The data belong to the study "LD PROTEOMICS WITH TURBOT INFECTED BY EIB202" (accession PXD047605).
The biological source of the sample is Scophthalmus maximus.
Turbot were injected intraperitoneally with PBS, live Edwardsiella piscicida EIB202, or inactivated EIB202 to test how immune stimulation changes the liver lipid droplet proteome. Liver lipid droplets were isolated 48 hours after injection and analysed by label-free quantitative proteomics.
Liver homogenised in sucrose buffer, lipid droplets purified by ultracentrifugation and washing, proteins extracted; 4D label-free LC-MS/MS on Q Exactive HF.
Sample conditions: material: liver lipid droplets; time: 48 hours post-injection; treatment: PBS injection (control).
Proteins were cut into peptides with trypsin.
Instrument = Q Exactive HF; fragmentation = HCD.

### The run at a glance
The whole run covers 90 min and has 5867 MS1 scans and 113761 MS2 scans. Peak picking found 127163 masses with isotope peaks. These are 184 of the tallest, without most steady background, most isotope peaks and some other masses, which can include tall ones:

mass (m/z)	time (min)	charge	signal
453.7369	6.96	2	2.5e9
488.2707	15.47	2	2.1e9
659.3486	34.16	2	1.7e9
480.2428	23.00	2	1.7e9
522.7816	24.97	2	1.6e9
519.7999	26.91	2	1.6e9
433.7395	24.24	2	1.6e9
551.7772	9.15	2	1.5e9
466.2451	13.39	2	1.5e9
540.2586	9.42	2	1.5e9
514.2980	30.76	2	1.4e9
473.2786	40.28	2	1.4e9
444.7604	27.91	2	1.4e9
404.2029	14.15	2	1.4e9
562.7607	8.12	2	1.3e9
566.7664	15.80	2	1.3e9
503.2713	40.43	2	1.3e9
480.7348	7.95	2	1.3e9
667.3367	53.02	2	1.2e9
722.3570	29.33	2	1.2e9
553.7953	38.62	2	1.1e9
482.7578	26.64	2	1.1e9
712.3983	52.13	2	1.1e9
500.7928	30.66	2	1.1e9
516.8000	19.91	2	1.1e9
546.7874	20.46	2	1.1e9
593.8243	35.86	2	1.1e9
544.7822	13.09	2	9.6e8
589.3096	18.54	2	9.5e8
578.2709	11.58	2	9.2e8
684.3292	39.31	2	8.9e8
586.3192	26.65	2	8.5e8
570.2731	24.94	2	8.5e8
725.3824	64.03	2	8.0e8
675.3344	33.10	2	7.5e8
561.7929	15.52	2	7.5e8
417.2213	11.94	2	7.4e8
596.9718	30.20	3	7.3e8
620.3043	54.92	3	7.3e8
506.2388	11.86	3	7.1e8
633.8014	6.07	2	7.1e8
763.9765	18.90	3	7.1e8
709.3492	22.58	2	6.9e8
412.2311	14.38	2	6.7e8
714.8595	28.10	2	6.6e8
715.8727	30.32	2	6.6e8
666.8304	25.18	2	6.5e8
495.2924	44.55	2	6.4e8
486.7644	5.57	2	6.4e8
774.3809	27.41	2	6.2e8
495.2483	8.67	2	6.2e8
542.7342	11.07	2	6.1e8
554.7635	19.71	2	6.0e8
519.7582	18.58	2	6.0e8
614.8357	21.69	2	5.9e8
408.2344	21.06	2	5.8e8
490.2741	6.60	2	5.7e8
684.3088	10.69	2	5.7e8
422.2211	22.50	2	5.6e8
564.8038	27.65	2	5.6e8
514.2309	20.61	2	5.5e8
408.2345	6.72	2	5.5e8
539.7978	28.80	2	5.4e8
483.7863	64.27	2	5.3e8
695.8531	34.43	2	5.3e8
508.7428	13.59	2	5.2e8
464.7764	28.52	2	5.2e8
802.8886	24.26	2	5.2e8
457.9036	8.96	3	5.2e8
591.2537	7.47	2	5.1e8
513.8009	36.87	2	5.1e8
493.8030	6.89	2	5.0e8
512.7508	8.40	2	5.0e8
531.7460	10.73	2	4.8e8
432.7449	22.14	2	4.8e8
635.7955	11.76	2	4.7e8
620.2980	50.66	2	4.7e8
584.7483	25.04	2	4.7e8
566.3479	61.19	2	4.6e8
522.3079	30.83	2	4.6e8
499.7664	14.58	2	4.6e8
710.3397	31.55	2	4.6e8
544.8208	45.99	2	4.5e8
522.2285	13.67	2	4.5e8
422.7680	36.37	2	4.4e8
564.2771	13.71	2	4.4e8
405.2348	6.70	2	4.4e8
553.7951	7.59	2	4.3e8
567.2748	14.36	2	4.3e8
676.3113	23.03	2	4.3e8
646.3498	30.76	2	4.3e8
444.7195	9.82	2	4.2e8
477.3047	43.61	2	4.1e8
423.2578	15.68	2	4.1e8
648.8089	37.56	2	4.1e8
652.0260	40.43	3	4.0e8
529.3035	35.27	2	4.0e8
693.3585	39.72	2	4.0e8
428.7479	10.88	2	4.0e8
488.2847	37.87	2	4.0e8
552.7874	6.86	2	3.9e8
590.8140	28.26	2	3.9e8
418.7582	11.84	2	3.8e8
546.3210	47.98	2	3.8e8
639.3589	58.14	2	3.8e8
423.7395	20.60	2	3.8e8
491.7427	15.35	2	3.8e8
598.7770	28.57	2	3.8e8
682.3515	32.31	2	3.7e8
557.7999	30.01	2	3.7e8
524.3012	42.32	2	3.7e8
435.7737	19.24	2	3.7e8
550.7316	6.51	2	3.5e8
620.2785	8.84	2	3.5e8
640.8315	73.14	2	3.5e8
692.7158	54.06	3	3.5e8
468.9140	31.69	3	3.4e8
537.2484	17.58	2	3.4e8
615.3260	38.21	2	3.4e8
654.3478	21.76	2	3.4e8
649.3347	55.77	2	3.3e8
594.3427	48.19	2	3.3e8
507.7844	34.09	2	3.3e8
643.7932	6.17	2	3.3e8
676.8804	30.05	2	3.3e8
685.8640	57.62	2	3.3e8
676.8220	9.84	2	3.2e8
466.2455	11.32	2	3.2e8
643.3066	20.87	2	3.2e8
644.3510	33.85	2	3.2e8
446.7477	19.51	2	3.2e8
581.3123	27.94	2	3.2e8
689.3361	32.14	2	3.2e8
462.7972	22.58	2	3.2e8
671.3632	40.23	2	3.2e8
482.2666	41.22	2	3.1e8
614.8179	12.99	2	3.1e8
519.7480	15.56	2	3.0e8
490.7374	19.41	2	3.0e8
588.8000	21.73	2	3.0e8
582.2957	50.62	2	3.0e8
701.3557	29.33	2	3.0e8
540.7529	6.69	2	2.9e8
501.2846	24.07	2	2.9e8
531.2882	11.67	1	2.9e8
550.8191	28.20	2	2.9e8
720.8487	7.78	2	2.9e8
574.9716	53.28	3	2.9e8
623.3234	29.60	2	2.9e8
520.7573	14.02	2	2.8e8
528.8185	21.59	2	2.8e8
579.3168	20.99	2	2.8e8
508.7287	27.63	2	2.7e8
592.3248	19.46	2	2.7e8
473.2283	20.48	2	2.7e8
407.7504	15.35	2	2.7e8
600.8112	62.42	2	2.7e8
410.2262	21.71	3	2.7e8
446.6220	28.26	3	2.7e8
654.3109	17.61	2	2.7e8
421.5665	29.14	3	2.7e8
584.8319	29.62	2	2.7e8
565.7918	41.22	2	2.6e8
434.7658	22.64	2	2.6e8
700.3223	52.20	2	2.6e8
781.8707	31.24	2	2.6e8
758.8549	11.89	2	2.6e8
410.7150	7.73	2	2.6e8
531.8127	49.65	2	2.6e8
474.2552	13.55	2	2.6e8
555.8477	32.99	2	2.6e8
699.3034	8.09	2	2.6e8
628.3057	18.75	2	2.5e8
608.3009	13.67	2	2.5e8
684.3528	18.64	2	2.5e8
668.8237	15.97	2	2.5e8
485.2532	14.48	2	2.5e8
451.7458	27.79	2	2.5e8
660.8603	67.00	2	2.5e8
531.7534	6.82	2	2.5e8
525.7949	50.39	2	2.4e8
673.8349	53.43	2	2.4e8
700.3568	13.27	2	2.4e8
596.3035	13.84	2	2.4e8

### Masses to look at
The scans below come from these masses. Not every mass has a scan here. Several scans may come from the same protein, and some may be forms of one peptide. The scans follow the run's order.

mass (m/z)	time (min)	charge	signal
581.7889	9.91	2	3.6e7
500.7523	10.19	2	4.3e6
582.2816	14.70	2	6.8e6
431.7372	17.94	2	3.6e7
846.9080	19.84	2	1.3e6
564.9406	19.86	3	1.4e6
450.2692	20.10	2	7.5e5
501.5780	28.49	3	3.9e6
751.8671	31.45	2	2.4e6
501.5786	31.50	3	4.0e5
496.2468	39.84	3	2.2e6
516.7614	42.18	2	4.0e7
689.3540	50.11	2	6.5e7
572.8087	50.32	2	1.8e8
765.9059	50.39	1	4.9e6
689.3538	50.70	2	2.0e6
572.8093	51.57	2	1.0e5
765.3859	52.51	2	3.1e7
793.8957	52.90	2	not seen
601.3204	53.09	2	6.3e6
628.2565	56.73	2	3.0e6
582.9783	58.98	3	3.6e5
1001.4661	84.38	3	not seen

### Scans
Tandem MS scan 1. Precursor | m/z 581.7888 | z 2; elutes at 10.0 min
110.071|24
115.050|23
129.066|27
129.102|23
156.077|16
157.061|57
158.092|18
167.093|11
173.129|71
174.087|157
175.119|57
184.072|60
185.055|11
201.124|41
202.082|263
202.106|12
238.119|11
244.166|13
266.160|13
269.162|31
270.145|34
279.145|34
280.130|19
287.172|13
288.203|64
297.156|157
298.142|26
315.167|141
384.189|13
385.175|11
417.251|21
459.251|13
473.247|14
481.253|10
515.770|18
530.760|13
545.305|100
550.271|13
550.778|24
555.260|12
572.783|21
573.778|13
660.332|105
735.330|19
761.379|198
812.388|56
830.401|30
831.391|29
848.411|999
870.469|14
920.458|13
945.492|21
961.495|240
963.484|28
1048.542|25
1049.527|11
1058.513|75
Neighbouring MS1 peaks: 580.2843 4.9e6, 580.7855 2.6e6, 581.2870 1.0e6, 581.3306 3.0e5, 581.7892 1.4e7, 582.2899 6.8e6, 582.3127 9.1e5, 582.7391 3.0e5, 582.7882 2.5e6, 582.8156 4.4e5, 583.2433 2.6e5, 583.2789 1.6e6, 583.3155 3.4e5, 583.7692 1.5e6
Explained peaks:
- y1, 175.119
- y2, 288.203
- y3, 417.251
- y4, 545.305
- y5, 660.332
- y6, 761.379
- y7, 848.411
- y8, 961.495
- y8(2+), 481.253
- b2, 202.082
- b3, 315.167
- y1-17, 158.092
- y7-18, 830.401
- y7-17, 831.391
- b2-18, 184.072
- b2-17, 185.055
- b3-18, 297.156
- b3-17, 298.142
- b4-18, 384.189
- b4-17, 385.175
- a2, 174.087
- a3, 287.172
- prec-18(2+), 572.783
- int. SI-28, 173.129
- int. SI, 201.124
Rank 1: NSISTDQELR
Conf.: 99%
Could also be: none close
Protein: Bulb-type lectin domain-containing protein (LOC124849882, A0A8D3CTD7)

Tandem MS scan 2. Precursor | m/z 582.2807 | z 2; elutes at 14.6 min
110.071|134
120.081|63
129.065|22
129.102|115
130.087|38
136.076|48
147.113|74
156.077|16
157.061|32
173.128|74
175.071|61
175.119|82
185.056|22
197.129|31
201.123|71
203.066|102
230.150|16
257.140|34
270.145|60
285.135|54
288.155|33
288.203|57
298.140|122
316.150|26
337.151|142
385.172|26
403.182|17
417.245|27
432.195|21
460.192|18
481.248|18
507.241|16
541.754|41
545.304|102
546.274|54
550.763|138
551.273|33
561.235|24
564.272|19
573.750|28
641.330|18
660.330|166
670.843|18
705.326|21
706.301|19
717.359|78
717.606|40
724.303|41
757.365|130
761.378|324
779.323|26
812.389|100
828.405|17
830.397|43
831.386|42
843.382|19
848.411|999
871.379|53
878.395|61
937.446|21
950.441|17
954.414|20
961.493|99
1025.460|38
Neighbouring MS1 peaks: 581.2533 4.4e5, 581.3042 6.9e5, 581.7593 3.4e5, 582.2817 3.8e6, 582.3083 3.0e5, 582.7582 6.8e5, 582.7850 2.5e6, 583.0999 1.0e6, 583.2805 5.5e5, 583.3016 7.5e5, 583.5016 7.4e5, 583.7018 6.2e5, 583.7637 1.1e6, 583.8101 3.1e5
Compared with scan 1, the neutral mass is about 0.98 Da heavier. The peaks in common include that scan's y2, y3, y4, y5, y6, y7, y8 and y8(2+). Moved by the same mass: that scan's b2 to 203.066, b3 to 316.150.
Explained peaks:
- y1, 175.119
- y2, 288.203
- y3, 417.245
- y4, 545.304
- y5, 660.330
- y6, 761.378
- y7, 848.411
- y8, 961.493
- y8(2+), 481.248
- b2, 203.066
- b3, 316.150
- b4, 403.182
- y7-18, 830.397
- y7-17, 831.386
- b2-18, 185.056
- b3-18, 298.140
- b4-18, 385.172
- a2, 175.071
- a3, 288.155
- int. SI-28, 173.128
- int. SI, 201.123
Rank 1: N(+0.98)SISTDQELR
Conf.: 98%
Could also be: none close
Protein: Bulb-type lectin domain-containing protein (LOC124849882, A0A8D3CTD7)

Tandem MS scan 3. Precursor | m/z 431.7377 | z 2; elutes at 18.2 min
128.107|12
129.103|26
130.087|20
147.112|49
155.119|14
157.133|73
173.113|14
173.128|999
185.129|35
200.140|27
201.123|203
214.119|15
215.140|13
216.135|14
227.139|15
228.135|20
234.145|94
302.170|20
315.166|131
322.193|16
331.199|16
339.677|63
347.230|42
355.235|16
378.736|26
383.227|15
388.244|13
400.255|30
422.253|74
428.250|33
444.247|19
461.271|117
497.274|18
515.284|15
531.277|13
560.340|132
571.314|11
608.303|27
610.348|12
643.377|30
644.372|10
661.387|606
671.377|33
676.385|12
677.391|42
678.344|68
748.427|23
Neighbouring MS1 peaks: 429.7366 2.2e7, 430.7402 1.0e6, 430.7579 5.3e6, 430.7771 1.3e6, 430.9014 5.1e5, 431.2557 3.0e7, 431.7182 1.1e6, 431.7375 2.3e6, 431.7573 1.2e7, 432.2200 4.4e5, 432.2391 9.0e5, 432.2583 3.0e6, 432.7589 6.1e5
Explained peaks:
- y1, 147.112
- y2, 234.145
- y4, 461.271
- y5, 560.340
- y6, 661.387
- y6(2+), 331.199
- y7, 748.427
- b5, 515.284
- y1-18, 129.103
- y1-17, 130.087
- y2-18, 216.135
- y4-17, 444.247
- y6-18, 643.377
- y6-18(2+), 322.193
- b5-18, 497.274
- int. LNS, 315.166
- int. TVLN, 428.250
Rank 1: NSTVLNSK
Conf.: 90%
Could also be: none close
Protein: Adhesion G protein-coupled receptor B1a (adgrb1a, A0A8D3AMQ1)

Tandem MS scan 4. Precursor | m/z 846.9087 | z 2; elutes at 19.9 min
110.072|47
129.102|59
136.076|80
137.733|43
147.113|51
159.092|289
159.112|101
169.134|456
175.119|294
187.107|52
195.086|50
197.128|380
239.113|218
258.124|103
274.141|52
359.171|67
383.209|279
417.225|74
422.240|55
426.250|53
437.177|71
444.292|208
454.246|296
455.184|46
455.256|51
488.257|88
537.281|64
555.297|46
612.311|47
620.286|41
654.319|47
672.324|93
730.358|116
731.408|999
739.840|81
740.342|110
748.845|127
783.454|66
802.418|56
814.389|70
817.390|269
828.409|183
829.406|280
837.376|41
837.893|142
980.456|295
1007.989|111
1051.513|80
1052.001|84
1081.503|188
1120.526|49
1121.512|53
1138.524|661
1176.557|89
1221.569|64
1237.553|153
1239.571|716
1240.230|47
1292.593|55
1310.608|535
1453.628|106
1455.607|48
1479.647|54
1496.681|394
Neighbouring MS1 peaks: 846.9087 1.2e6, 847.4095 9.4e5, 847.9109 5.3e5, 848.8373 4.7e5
Explained peaks:
- y1, 175.119
- y3, 417.225
- y4, 488.257
- y6, 730.358
- y7, 817.390
- y8, 980.456
- y9, 1081.503
- y10, 1138.524
- y11, 1239.571
- y11(2+), 620.286
- y12, 1310.608
- y13, 1496.681
- y13(2+), 748.845
- b2, 197.128
- b3, 383.209
- b4, 454.246
- b5, 555.297
- b6, 612.311
- y10-18, 1120.526
- y11-18, 1221.569
- y12-18, 1292.593
- y13-17, 1479.647
- y13-18(2+), 739.840
- y13-17(2+), 740.342
- b5-18, 537.281
- a2, 169.134
- a4, 426.250
- prec-18(2+), 837.893
- int. WA, 258.124
- int. WAT, 359.171
- immonium Y, 136.076
- immonium W, 159.092
Rank 1: PVWATGTYSNQANQR
Conf.: 99%
Could also be: none close
Protein: Bulb-type lectin domain-containing protein (LOC124849882, A0A8D3CTD7)

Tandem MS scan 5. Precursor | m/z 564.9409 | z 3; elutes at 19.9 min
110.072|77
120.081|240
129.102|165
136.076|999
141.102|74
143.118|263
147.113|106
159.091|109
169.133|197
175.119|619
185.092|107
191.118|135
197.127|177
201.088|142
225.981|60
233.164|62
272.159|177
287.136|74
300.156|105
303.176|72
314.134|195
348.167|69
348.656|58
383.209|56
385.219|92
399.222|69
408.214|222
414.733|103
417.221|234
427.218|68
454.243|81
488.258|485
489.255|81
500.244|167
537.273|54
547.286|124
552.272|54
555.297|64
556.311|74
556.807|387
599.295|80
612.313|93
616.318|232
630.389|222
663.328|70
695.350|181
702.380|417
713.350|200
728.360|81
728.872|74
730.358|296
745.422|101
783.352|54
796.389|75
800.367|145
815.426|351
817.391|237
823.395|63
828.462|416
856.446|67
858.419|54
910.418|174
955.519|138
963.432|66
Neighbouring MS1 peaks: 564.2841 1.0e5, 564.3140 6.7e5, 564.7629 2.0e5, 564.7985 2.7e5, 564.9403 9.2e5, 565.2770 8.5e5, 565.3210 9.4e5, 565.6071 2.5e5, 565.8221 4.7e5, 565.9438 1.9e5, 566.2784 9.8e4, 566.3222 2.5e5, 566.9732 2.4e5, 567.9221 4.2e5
Same neutral mass as scan 4, at another charge and at about the same time. Shared peaks include scan 4's b4, b5, b6, y1, y3, y4, y6 and y7.
Explained peaks:
- y1, 175.119
- y2, 303.176
- y3, 417.221
- y4, 488.258
- y5, 616.318
- y6, 730.358
- y7, 817.391
- b2, 197.127
- b3, 383.209
- b4, 454.243
- b5, 555.297
- b6, 612.313
- b7, 713.350
- y5-17, 599.295
- y7-17, 800.367
- y8-17, 963.432
- b5-18, 537.273
- b7-18, 695.350
- b8-18, 858.419
- a2, 169.133
- immonium Y, 136.076
- immonium W, 159.091
Rank 1: PVWATGTYSNQANQR
Conf.: 99%
Could also be: none close
Protein: Bulb-type lectin domain-containing protein (LOC124849882, A0A8D3CTD7)

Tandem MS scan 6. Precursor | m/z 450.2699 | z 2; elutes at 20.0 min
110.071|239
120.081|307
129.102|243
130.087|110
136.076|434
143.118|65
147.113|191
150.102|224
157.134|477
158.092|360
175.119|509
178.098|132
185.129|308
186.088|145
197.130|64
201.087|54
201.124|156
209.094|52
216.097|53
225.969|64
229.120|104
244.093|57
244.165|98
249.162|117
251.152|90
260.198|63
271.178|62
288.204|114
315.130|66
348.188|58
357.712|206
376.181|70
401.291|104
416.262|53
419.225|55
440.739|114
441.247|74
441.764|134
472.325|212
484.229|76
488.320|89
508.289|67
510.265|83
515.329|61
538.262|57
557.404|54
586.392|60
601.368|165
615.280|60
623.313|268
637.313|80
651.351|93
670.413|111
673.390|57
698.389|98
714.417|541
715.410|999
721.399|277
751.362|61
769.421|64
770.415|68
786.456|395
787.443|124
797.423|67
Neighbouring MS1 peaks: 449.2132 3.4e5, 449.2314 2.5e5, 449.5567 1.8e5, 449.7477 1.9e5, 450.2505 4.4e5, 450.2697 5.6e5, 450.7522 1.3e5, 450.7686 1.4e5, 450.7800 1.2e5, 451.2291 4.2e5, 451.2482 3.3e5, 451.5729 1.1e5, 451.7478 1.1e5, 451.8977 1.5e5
Explained peaks:
- y1, 175.119
- y2, 288.204
- y3, 401.291
- y4, 472.325
- y5, 601.368
- y6, 715.410
- y7, 786.456
- b2, 185.129
- y1-17, 158.092
- y6-17, 698.389
- y7-17, 769.421
- a2, 157.134
- a3, 271.178
- int. ANE, 315.130
Rank 1: LANEALLR
Conf.: 99%
Could also be: none close
Protein: FERM domain-containing protein (nf2b, A0A8D2ZFP5)

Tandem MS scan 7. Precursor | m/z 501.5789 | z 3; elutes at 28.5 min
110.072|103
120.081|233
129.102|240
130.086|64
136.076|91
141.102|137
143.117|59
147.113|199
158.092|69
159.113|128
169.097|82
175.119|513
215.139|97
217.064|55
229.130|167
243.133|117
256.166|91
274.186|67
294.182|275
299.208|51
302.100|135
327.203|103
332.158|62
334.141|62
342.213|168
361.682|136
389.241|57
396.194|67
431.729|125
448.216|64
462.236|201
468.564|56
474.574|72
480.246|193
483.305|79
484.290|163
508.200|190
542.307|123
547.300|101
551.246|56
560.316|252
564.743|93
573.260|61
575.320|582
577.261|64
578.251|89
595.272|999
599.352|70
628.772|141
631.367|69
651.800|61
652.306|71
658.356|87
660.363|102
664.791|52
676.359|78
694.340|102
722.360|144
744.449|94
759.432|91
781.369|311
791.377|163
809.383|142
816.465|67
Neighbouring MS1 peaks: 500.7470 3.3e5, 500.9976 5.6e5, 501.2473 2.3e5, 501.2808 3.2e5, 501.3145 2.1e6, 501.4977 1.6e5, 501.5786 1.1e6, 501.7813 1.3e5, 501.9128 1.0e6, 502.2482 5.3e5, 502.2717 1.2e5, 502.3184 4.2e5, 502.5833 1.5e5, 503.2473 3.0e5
Explained peaks:
- y1, 147.113
- y2, 294.182
- y4, 480.246
- y5, 595.272
- y6, 694.340
- y7, 781.369
- b4, 462.236
- b5, 575.320
- b6, 722.360
- b6(2+), 361.682
- b7, 809.383
- y1-18, 129.102
- y1-17, 130.086
- y5-18, 577.261
- y5-17, 578.251
- b2-17, 169.097
- b6-64, 658.356
- b7-18, 791.377
- b7-18(2+), 396.194
- int. N(+0.98)GE, 302.100
- int. GEF, 334.141
- immonium F, 120.081
Rank 1: KGEFLM(+15.99)SVN(+0.98)GEFK
Conf.: 99%
Could also be: none close
Protein: Bulb-type lectin domain-containing protein (LOC124849882, A0A8D3CTD7)

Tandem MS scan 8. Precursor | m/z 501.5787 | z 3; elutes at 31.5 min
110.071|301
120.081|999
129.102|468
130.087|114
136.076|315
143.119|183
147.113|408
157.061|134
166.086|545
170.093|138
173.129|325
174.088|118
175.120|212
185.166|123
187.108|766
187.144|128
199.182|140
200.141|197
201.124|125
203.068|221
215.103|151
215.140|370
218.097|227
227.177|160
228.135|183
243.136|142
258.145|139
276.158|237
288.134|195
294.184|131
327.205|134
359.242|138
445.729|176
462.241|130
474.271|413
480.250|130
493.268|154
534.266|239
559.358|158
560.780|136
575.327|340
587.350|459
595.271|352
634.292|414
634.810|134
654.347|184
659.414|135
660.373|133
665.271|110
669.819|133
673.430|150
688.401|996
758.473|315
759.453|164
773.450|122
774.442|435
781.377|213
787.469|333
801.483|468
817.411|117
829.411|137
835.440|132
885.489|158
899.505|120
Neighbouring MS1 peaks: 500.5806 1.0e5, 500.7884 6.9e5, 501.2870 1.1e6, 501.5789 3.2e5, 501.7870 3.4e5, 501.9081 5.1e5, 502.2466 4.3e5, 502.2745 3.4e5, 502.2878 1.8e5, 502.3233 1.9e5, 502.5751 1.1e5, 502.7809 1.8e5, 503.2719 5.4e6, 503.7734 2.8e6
Same precursor as scan 7, but 3 min later. The peaks in common include scan 7's b4, b5, y1, y2, y4, y5 and y7.
Explained peaks:
- y1, 147.113
- y2, 294.184
- y4, 480.250
- y5, 595.271
- y7, 781.377
- b4, 462.241
- b5, 575.327
- y1-18, 129.102
- y1-17, 130.087
- b8-18(2+), 445.729
- b12-18(2+), 669.819
- immonium F, 120.081
Rank 1: KGEFLM(+15.99)SVN(+0.98)GEFK
Conf.: 99%
Could also be: none close
Protein: Bulb-type lectin domain-containing protein (LOC124849882, A0A8D3CTD7)

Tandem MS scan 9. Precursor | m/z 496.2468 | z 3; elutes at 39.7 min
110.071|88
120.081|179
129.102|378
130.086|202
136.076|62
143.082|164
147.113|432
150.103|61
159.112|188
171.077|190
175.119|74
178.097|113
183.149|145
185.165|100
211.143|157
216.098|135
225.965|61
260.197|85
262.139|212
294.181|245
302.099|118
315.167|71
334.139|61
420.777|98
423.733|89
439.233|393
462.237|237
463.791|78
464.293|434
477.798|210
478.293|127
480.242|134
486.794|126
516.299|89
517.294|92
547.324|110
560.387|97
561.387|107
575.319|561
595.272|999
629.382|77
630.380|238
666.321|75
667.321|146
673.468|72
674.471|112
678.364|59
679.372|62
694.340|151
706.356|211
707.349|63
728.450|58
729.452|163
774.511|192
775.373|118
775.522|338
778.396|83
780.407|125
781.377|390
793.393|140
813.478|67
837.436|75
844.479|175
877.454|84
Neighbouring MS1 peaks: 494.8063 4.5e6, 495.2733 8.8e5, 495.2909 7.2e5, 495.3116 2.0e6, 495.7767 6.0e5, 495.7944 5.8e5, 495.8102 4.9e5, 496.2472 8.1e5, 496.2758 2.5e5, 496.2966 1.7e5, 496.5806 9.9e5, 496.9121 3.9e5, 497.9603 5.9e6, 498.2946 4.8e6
Relative to scan 8, this peptide measures about 16.00 Da lighter. Recurring here: that scan's b4, b5, y1, y2, y4, y5 and y7.
Explained peaks:
- y1, 147.113
- y2, 294.181
- y4, 480.242
- y5, 595.272
- y6, 694.340
- y7, 781.377
- b3, 315.167
- b4, 462.237
- b5, 575.319
- b6, 706.356
- b7, 793.393
- y1-18, 129.102
- y1-17, 130.086
- b7-18, 775.373
- a5, 547.324
- a6, 678.364
- int. N(+0.98)GE, 302.099
- int. GEF, 334.139
- immonium F, 120.081
Rank 1: KGEFLMSVN(+0.98)GEFK
Conf.: 99%
Could also be: none close
Protein: Bulb-type lectin domain-containing protein (LOC124849882, A0A8D3CTD7)

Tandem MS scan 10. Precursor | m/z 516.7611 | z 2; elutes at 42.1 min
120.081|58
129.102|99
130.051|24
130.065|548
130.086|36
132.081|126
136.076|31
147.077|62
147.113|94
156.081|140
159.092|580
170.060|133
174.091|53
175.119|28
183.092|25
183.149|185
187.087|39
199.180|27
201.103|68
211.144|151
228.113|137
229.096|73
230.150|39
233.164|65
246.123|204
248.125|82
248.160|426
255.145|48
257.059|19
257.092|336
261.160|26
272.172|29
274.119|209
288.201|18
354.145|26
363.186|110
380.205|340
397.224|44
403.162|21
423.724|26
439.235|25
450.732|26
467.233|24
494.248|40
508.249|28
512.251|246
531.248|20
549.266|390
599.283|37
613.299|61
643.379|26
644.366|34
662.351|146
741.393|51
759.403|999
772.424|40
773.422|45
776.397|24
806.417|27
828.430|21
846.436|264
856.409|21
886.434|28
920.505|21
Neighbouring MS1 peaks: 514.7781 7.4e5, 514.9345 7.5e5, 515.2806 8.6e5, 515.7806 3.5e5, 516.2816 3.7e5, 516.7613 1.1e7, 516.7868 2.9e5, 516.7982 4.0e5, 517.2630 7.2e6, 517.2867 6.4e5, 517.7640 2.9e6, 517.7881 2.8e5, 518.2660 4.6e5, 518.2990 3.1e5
Explained peaks:
- y1, 147.113
- y2, 248.160
- y3, 363.186
- y4, 549.266
- y5, 662.351
- y6, 759.403
- y6(2+), 380.205
- y7, 846.436
- y7(2+), 423.724
- b2, 274.119
- y1-18, 129.102
- y1-17, 130.086
- y2-18, 230.150
- y6-18, 741.393
- y7-18, 828.430
- a2, 246.123
- prec-17(2+), 508.249
- int. PI-28, 183.149
- int. PI, 211.144
- int. PIW, 397.224
- int. WDT, 403.162
- int. PIWD, 512.251
- int. PIWDT, 613.299
- immonium W, 159.092
Rank 1: WSPIWDTK
Conf.: 99%
Could also be: none close
Protein: Bulb-type lectin domain-containing protein (LOC124849882, A0A8D3CTD7)

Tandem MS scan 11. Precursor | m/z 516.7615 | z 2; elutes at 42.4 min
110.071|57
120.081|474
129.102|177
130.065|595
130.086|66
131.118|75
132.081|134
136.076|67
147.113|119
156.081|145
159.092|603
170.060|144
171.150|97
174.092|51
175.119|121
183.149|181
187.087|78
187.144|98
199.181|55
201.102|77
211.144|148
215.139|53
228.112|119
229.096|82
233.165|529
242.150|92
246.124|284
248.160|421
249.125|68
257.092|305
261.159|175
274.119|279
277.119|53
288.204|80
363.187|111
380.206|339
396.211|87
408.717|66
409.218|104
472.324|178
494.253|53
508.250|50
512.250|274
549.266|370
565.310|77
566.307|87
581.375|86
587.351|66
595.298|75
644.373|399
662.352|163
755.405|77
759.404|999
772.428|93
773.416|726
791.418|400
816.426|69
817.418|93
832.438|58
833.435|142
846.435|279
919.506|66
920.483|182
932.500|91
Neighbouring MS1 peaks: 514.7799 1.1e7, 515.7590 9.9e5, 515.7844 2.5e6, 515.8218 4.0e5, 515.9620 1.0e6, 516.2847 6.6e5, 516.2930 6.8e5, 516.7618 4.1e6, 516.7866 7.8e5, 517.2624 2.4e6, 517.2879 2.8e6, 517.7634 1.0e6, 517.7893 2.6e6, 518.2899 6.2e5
The same precursor as scan 10 and at about the same time. Recurring here: that scan's y1, y2, y3, y4, y5, y6, y6(2+) and y7.
Explained peaks:
- y1, 147.113
- y2, 248.160
- y3, 363.187
- y4, 549.266
- y5, 662.352
- y6, 759.404
- y6(2+), 380.206
- y7, 846.435
- b2, 274.119
- y1-18, 129.102
- y1-17, 130.086
- a2, 246.124
- prec-17(2+), 508.250
- int. PIWD, 512.250
- immonium W, 159.092
Rank 1: WSPIWDTK
Conf.: 99%
Could also be: none close
Protein: Bulb-type lectin domain-containing protein (LOC124849882, A0A8D3CTD7)

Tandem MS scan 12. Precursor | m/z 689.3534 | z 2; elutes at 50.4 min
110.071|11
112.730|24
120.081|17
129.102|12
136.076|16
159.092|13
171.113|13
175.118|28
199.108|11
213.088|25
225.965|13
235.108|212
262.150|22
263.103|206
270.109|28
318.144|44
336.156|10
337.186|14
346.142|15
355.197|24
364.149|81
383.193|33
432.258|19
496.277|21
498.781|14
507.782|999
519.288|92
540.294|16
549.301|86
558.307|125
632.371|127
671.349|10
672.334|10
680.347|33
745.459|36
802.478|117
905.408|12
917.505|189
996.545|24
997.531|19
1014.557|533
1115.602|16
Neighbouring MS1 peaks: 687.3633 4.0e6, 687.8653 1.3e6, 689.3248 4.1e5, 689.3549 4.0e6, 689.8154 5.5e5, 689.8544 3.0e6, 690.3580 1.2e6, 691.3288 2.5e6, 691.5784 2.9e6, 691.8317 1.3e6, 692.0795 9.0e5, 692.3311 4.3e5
Explained peaks:
- y1, 175.118
- y2, 262.150
- y4, 432.258
- y5, 519.288
- y6, 632.371
- y7, 745.459
- y8, 802.478
- y9, 917.505
- y10, 1014.557
- y10(2+), 507.782
- y11, 1115.602
- y11(2+), 558.307
- b2, 263.103
- b3, 364.149
- y10-18, 996.545
- y10-17, 997.531
- y10-18(2+), 498.781
- y11-18(2+), 549.301
- b3-18, 346.142
- a2, 235.108
- a3, 336.156
- prec-18(2+), 680.347
- int. GI, 171.113
- int. TP, 199.108
- int. PN(+0.98), 213.088
- int. PN(+0.98)G, 270.109
- int. PN(+0.98)GI, 383.193
- int. PN(+0.98)GII, 496.277
- immonium F, 120.081
Rank 1: DFTPN(+0.98)GIISAVSR
Conf.: 99%
Could also be: none close
Protein: Uncharacterized protein (F2P81_014734, A0A6A4SMX1)

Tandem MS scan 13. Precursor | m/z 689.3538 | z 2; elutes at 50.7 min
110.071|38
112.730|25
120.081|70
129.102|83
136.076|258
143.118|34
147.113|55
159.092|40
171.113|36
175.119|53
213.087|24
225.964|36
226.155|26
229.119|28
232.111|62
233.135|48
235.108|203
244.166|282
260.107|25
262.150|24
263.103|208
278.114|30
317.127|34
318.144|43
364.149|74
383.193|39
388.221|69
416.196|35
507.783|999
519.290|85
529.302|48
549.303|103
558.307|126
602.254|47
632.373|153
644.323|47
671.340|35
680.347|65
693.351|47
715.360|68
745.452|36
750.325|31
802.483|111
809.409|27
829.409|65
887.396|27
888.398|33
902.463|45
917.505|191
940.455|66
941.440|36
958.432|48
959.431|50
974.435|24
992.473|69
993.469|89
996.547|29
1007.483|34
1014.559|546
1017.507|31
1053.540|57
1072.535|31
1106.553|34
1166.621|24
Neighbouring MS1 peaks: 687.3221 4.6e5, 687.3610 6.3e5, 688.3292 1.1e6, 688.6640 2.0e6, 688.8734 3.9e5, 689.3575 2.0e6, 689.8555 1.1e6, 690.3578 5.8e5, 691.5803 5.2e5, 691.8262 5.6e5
The same precursor as scan 12 and at about the same time. The peaks in common include scan 12's y5, y6, y7, y8, y9, y10, y10(2+) and y11(2+).
Explained peaks:
- y1, 175.119
- y2, 262.150
- y5, 519.290
- y6, 632.373
- y7, 745.452
- y8, 802.483
- y9, 917.505
- y10, 1014.559
- y10(2+), 507.783
- y11(2+), 558.307
- b2, 263.103
- b3, 364.149
- y10-18, 996.547
- y11-18(2+), 549.303
- a2, 235.108
- prec-18(2+), 680.347
- int. GI-28, 143.118
- int. GI, 171.113
- int. PN(+0.98), 213.087
- int. PN(+0.98)GI, 383.193
- immonium F, 120.081
Rank 1: DFTPN(+0.98)GIISAVSR
Conf.: 99%
Could also be: none close
Protein: Uncharacterized protein (F2P81_014734, A0A6A4SMX1)

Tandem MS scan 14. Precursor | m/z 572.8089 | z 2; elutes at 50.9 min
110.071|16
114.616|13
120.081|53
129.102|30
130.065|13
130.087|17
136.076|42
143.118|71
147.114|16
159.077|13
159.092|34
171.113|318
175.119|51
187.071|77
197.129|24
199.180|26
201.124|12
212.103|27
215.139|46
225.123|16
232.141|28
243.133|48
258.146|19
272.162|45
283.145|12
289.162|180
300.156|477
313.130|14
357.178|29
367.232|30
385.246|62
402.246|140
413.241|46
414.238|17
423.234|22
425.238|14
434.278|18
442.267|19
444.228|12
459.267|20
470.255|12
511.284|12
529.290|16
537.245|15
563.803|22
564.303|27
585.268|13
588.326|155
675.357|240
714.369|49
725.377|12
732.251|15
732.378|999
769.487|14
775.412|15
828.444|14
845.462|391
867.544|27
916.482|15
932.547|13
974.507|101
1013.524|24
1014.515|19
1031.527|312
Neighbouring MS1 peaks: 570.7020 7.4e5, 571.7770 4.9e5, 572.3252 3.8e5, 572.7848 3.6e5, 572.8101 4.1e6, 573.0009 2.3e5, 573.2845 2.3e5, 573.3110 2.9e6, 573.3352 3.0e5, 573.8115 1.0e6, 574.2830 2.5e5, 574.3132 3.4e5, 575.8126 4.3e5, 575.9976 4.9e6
Explained peaks:
- y1, 175.119
- y2, 232.141
- y3, 289.162
- y4, 402.246
- y5, 588.326
- y6, 675.357
- y7, 732.378
- y8, 845.462
- y8(2+), 423.234
- y9, 974.507
- y10, 1031.527
- b2, 171.113
- b3, 300.156
- b4, 413.241
- y7-18, 714.369
- y8-17, 828.444
- y10-18, 1013.524
- a2, 143.118
- a3, 272.162
- a4, 385.246
- prec-18(2+), 563.803
- int. GE-28, 159.077
- int. GE, 187.071
- int. EL-28, 215.139
- int. EL-18, 225.123
- int. EL, 243.133
- int. LGS, 258.146
- int. GELG, 357.178
- immonium W, 159.092
- prec-18(2+) 13C, 564.303
Rank 1: LGELGSWLGGR
Conf.: 99%
Could also be: none close
Protein: Uncharacterized protein (F2P81_014734, A0A6A4SMX1)

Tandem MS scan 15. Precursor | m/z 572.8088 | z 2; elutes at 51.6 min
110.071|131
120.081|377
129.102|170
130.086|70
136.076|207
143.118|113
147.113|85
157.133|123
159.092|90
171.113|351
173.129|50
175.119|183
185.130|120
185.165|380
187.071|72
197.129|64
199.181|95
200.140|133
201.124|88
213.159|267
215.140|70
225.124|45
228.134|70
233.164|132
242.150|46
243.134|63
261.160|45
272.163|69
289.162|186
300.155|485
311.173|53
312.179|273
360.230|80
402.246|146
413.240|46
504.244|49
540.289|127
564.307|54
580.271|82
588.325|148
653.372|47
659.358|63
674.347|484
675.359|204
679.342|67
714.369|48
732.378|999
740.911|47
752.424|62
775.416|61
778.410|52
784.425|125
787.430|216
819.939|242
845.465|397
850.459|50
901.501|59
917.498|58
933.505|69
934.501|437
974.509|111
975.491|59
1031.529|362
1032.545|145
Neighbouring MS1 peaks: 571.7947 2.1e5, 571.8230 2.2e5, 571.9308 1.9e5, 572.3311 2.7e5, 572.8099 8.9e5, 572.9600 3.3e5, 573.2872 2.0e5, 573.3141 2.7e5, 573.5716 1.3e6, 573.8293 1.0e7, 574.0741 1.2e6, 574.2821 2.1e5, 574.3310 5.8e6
Same precursor as scan 14. The peaks in common include that scan's y3, y4, y5, y6, y7, y8, y9 and y10.
Explained peaks:
- y1, 175.119
- y3, 289.162
- y4, 402.246
- y5, 588.325
- y6, 675.359
- y7, 732.378
- y8, 845.465
- y9, 974.509
- y10, 1031.529
- b2, 171.113
- b3, 300.155
- b4, 413.240
- y7-18, 714.369
- a2, 143.118
- a3, 272.163
- int. LGG, 228.134
- immonium W, 159.092
Rank 1: LGELGSWLGGR
Conf.: 99%
Could also be: none close
Protein: Uncharacterized protein (F2P81_014734, A0A6A4SMX1)

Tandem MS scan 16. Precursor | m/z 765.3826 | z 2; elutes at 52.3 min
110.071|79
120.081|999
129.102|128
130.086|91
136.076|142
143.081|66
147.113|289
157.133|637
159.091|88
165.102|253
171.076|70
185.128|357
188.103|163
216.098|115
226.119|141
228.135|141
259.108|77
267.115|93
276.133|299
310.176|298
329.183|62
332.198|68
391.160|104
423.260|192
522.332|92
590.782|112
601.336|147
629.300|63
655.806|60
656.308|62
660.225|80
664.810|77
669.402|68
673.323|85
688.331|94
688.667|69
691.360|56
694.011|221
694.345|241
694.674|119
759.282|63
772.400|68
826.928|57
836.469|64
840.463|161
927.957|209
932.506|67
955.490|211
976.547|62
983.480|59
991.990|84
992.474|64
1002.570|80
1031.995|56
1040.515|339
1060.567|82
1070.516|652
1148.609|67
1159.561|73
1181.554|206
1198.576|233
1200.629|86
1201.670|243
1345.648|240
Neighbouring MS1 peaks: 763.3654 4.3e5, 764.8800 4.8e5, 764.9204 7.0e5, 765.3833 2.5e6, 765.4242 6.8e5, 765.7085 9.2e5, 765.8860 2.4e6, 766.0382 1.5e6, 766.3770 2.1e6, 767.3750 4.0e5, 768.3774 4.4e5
Explained peaks:
- y1, 147.113
- y2, 310.176
- y3, 423.260
- y4, 522.332
- y5, 669.402
- y7, 840.463
- y8, 955.490
- y9, 1070.516
- y10, 1198.576
- y11, 1345.648
- y11(2+), 673.323
- b2, 185.128
- b3, 332.198
- y1-18, 129.102
- y1-17, 130.086
- y10-17, 1181.554
- y10-18(2+), 590.782
- y11-17(2+), 664.810
- a2, 157.133
- int. FQ, 276.133
- int. FQD, 391.160
- immonium F, 120.081
- immonium Y, 136.076
Rank 1: AIFQDDGNFVIYK
Conf.: 99%
Could also be: none close
Protein: Bulb-type lectin domain-containing protein (LOC124849882, A0A8D3CTD7)

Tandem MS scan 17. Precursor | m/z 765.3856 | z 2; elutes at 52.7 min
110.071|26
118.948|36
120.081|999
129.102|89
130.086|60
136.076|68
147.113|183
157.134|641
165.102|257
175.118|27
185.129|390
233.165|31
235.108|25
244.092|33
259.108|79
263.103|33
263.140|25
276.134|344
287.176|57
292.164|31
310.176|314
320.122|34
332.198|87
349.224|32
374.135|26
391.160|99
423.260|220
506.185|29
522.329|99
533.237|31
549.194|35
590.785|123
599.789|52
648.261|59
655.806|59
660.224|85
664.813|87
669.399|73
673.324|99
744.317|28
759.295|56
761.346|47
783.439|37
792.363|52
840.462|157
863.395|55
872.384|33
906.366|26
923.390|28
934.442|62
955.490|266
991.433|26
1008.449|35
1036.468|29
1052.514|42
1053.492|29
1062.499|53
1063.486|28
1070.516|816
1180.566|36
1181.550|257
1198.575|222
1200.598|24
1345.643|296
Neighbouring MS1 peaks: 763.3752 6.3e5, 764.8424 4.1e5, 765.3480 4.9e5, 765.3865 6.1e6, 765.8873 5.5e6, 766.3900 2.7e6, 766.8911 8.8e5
The same precursor as scan 16 and at about the same time. Recurring here: that scan's y4, y5, y7, y8, y9, y10, y11 and y11(2+).
Explained peaks:
- y1, 147.113
- y2, 310.176
- y3, 423.260
- y4, 522.329
- y5, 669.399
- y6, 783.439
- y7, 840.462
- y8, 955.490
- y9, 1070.516
- y10, 1198.575
- y10(2+), 599.789
- y11, 1345.643
- y11(2+), 673.324
- b2, 185.129
- b3, 332.198
- b9, 1008.449
- y1-18, 129.102
- y1-17, 130.086
- y2-18, 292.164
- y9-18, 1052.514
- y9-17, 1053.492
- y10-18, 1180.566
- y10-17, 1181.550
- y10-18(2+), 590.785
- y11-17(2+), 664.813
- a2, 157.134
- int. QD, 244.092
- int. FQ, 276.134
- int. FQD, 391.160
- int. FQDD, 506.185
- immonium F, 120.081
- immonium Y, 136.076
Rank 1: AIFQDDGNFVIYK
Conf.: 99%
Could also be: none close
Protein: Bulb-type lectin domain-containing protein (LOC124849882, A0A8D3CTD7)

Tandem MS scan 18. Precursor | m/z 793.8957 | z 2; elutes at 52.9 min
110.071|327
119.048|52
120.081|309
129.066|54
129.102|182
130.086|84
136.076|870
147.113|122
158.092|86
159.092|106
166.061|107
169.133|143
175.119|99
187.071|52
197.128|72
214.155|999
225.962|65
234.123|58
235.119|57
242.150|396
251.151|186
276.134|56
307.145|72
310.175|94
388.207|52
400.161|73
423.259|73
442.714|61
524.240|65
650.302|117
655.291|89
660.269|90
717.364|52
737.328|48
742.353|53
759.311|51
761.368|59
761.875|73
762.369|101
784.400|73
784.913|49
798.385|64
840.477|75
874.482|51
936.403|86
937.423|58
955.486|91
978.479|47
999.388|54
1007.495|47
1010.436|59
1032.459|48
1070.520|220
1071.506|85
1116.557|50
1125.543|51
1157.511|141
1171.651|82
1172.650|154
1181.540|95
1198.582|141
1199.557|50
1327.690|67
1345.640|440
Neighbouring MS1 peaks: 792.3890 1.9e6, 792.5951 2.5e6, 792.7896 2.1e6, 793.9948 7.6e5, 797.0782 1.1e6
Against scan 17, the neutral mass is about 57.02 Da heavier. Shared peaks include that scan's y1, y2, y3, y8, y9, y10 and y11. Shifted by that mass: scan 17's b2 to 242.150.
Explained peaks:
- y1, 147.113
- y2, 310.175
- y3, 423.259
- y8, 955.486
- y9, 1070.520
- y10, 1198.582
- y11, 1345.640
- b1, 129.066
- b2, 242.150
- y1-18, 129.102
- y1-17, 130.086
- y10-17, 1181.540
- a2, 214.155
- int. FQ, 276.134
- immonium F, 120.081
- immonium Y, 136.076
Rank 1: (+57.02)-AIFQDDGNFVIYK
Conf.: 80%
Could also be: none close
Protein: Bulb-type lectin domain-containing protein (LOC124849882, A0A8D3CTD7), if the peptide is right

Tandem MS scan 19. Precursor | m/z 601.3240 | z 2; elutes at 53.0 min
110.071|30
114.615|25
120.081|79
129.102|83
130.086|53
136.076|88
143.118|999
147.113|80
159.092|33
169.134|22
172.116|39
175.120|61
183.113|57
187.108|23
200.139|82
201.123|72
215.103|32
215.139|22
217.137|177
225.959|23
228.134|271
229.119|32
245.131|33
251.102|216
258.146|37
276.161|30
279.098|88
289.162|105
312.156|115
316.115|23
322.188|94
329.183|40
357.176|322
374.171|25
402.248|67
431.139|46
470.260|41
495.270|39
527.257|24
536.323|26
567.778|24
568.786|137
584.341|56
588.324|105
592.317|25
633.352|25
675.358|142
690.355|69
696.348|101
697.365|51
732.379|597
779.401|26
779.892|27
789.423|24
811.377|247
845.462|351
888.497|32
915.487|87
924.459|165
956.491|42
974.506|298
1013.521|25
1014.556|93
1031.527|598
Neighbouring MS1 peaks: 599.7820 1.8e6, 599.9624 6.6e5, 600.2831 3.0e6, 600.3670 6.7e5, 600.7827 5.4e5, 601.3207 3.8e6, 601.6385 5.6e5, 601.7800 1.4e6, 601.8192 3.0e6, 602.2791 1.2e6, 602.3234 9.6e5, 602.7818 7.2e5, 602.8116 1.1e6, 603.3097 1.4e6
Compared with scan 14, the neutral mass is about 57.03 Da heavier. The peaks in common include scan 14's y3, y4, y5, y6, y7, y8, y9 and y10. Moved by the same mass: scan 14's b3 to 357.176, b4 to 470.260.
Explained peaks:
- y1, 175.120
- y3, 289.162
- y4, 402.248
- y5, 588.324
- y6, 675.358
- y7, 732.379
- y8, 845.462
- y9, 974.506
- y10, 1031.527
- b2, 228.134
- b3, 357.176
- b4, 470.260
- y9-18, 956.491
- y10-18, 1013.521
- a1, 143.118
- a2, 200.139
- a3, 329.183
- prec-18(2+), 592.317
- int. LGS, 258.146
- immonium W, 159.092
Rank 1: (+57.02)-LGELGSWLGGR
Conf.: 80%
Could also be: none close
Protein: Uncharacterized protein (F2P81_014734, A0A6A4SMX1), if the peptide is right

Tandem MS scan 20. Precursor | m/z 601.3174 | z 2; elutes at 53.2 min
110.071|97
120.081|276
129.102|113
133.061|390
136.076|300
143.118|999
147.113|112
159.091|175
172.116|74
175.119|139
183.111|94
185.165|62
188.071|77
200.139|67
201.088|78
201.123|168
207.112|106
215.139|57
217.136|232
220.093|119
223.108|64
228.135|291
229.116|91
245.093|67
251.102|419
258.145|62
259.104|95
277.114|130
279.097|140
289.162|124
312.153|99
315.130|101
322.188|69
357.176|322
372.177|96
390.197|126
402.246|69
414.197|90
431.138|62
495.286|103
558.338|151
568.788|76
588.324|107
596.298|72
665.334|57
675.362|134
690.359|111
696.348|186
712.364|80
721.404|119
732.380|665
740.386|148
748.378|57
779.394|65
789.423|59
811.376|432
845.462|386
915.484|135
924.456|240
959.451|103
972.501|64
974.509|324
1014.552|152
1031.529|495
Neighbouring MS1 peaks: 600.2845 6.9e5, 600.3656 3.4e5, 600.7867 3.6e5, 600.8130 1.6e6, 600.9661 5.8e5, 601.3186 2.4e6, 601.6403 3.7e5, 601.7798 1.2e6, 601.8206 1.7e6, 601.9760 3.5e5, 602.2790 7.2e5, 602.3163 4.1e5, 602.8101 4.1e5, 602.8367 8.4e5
Relative to scan 14, the neutral mass is about 57.02 Da heavier. The peaks in common include that scan's y3, y4, y5, y6, y7, y8, y9 and y10. Moved by the same mass: that scan's b2 to 228.135, b3 to 357.176.
Explained peaks:
- y1, 175.119
- y3, 289.162
- y4, 402.246
- y5, 588.324
- y6, 675.362
- y7, 732.380
- y8, 845.462
- y9, 974.509
- y10, 1031.529
- b2, 228.135
- b3, 357.176
- b6-18, 596.298
- a1, 143.118
- a2, 200.139
- int. LGS, 258.145
- immonium W, 159.091
Rank 1: (+57.02)-LGELGSWLGGR
Conf.: 85%
Could also be: none close
Protein: Uncharacterized protein (F2P81_014734, A0A6A4SMX1)

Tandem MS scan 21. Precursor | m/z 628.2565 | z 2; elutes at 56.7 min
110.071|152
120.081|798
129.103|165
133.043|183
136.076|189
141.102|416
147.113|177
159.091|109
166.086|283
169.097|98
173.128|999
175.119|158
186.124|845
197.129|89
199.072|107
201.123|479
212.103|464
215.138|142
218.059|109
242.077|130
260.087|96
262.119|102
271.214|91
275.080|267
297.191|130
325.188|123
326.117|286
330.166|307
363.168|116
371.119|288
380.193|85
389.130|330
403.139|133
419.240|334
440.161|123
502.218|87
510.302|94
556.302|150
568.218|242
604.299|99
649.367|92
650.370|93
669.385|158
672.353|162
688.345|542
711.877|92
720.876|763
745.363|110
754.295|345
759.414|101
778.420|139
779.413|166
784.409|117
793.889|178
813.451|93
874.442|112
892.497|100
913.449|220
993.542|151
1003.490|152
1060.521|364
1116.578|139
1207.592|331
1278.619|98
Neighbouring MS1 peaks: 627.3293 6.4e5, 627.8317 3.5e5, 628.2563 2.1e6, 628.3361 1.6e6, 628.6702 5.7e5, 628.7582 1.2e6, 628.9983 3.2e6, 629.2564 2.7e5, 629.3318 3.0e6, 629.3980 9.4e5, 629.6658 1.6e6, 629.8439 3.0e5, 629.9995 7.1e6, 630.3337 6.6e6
Explained peaks:
- y1, 166.086
- y2, 326.117
- y4, 440.161
- y6, 568.218
- y7, 754.295
- b3, 260.087
- b4, 389.130
- b5, 502.218
- b3-18, 242.077
- b4-18, 371.119
- int. GGC(+57.02), 275.080
- immonium F, 120.081
- immonium C(cam), 133.043
- immonium W, 159.091
Rank 1: DGSEIWGAGGC(+57.02)F
Conf.: 99%
Could also be: none close
Protein: Bulb-type lectin domain-containing protein (LOC124849882, A0A8D3CTD7)
Further peaks fit a co-eluting peptide: TVELPGGLLEDHFGATVK, 3+, precursor 628.34. Ions: y1 147.113, b2 201.123, b3 330.166, y7 759.414, y8 874.442, y9 1003.490

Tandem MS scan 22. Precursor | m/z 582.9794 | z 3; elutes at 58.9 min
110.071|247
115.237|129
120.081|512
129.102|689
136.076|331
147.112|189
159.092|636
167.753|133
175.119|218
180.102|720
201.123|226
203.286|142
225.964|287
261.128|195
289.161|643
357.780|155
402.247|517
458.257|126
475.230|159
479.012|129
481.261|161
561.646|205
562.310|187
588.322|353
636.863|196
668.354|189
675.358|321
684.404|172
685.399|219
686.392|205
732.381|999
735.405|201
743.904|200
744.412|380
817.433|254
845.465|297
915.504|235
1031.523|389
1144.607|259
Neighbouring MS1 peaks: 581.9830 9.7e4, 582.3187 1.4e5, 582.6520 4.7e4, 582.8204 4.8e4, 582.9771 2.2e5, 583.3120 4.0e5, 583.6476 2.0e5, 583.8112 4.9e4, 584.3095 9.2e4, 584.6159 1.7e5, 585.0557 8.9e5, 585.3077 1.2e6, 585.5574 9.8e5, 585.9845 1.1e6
Against scan 20, the neutral mass is about 545.30 Da heavier. Recurring here: scan 20's y1, y3, y4, y5, y6, y7, y8 and y10.
Explained peaks:
- y1, 175.119
- y3, 289.161
- y4, 402.247
- y5, 588.322
- y6, 675.358
- y7, 732.381
- y8, 845.465
- y10, 1031.523
- y11, 1144.607
- y12(2+), 636.863
- y13(2+), 686.392
- y14(2+), 743.904
- y15(2+), 817.433
- b2, 261.128
- b4, 475.230
- y14-17(2+), 735.405
- prec-64(3+), 561.646
- immonium W, 159.092
Rank 1: LM(+15.99)DVKLGELGSWLGGR
Conf.: 99%
Could also be: none close
Protein: Uncharacterized protein (F2P81_014734, A0A6A4SMX1)

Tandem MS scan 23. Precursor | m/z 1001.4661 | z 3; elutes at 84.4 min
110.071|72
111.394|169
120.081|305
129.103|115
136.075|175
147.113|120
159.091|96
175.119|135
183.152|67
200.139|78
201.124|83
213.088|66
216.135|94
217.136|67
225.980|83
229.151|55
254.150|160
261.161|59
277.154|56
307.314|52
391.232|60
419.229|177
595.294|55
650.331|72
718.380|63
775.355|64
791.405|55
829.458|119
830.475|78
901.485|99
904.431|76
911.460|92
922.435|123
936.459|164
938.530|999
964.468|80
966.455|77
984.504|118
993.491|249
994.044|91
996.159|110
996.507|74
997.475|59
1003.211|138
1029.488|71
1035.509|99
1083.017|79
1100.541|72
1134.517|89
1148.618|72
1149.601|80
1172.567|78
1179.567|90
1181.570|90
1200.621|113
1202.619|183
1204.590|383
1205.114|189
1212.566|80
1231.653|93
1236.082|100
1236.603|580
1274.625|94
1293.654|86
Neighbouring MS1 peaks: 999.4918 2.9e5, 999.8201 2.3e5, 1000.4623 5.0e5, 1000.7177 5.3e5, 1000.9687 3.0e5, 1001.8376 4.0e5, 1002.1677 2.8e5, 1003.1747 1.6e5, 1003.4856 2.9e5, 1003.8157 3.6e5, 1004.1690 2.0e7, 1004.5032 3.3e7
Explained peaks: none made
Rank 1: unknown

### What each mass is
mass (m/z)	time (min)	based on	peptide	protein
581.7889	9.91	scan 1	NSISTDQELR	Bulb-type lectin domain-containing protein (A0A8D3CTD7)
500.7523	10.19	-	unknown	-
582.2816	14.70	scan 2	N(+0.98)SISTDQELR	Bulb-type lectin domain-containing protein (A0A8D3CTD7)
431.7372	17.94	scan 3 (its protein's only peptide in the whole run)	NSTVLNSK	adgrb1a (rests on one peptide)
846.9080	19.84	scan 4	PVWATGTYSNQANQR	Bulb-type lectin domain-containing protein (A0A8D3CTD7)
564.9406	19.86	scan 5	PVWATGTYSNQANQR	Bulb-type lectin domain-containing protein (A0A8D3CTD7)
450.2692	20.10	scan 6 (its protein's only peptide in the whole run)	LANEALLR	nf2b (rests on one peptide)
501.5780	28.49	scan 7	KGEFLM(+15.99)SVN(+0.98)GEFK	Bulb-type lectin domain-containing protein (A0A8D3CTD7)
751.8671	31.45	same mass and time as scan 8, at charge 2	KGEFLM(+15.99)SVN(+0.98)GEFK	Bulb-type lectin domain-containing protein (A0A8D3CTD7)
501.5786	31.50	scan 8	KGEFLM(+15.99)SVN(+0.98)GEFK	Bulb-type lectin domain-containing protein (A0A8D3CTD7)
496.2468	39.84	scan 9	KGEFLMSVN(+0.98)GEFK	Bulb-type lectin domain-containing protein (A0A8D3CTD7)
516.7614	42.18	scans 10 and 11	WSPIWDTK	Bulb-type lectin domain-containing protein (A0A8D3CTD7)
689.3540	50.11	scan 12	DFTPN(+0.98)GIISAVSR	Uncharacterized protein (A0A6A4SMX1)
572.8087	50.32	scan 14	LGELGSWLGGR	Uncharacterized protein (A0A6A4SMX1)
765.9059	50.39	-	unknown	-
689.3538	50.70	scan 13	DFTPN(+0.98)GIISAVSR	Uncharacterized protein (A0A6A4SMX1)
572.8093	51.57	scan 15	LGELGSWLGGR	Uncharacterized protein (A0A6A4SMX1)
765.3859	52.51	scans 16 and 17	AIFQDDGNFVIYK	Bulb-type lectin domain-containing protein (A0A8D3CTD7)
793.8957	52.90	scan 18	(+57.02)-AIFQDDGNFVIYK (uncertain)	Bulb-type lectin domain-containing protein (A0A8D3CTD7), if the peptide is right
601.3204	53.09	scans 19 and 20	(+57.02)-LGELGSWLGGR	Uncharacterized protein (A0A6A4SMX1)
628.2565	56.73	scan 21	DGSEIWGAGGC(+57.02)F	Bulb-type lectin domain-containing protein (A0A8D3CTD7)
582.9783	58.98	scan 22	LM(+15.99)DVKLGELGSWLGGR	Uncharacterized protein (A0A6A4SMX1)
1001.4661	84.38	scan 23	unknown	-

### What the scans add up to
- Scans 1, 2, 4, 5, 7, 8, 9, 10, 11, 16, 17 and 21: 6 peptides of Bulb-type lectin domain-containing protein (LOC124849882, A0A8D3CTD7). These scans cover residues 21-64, 90-104 and 120-131 of its 131 residues. Scan 18 may belong here too.
- Scans 12, 13, 14, 15, 20 and 22: 3 peptides of Uncharacterized protein (F2P81_014734, A0A6A4SMX1). These scans cover residues 41-69 of its 150 residues. Scan 19 may belong here too.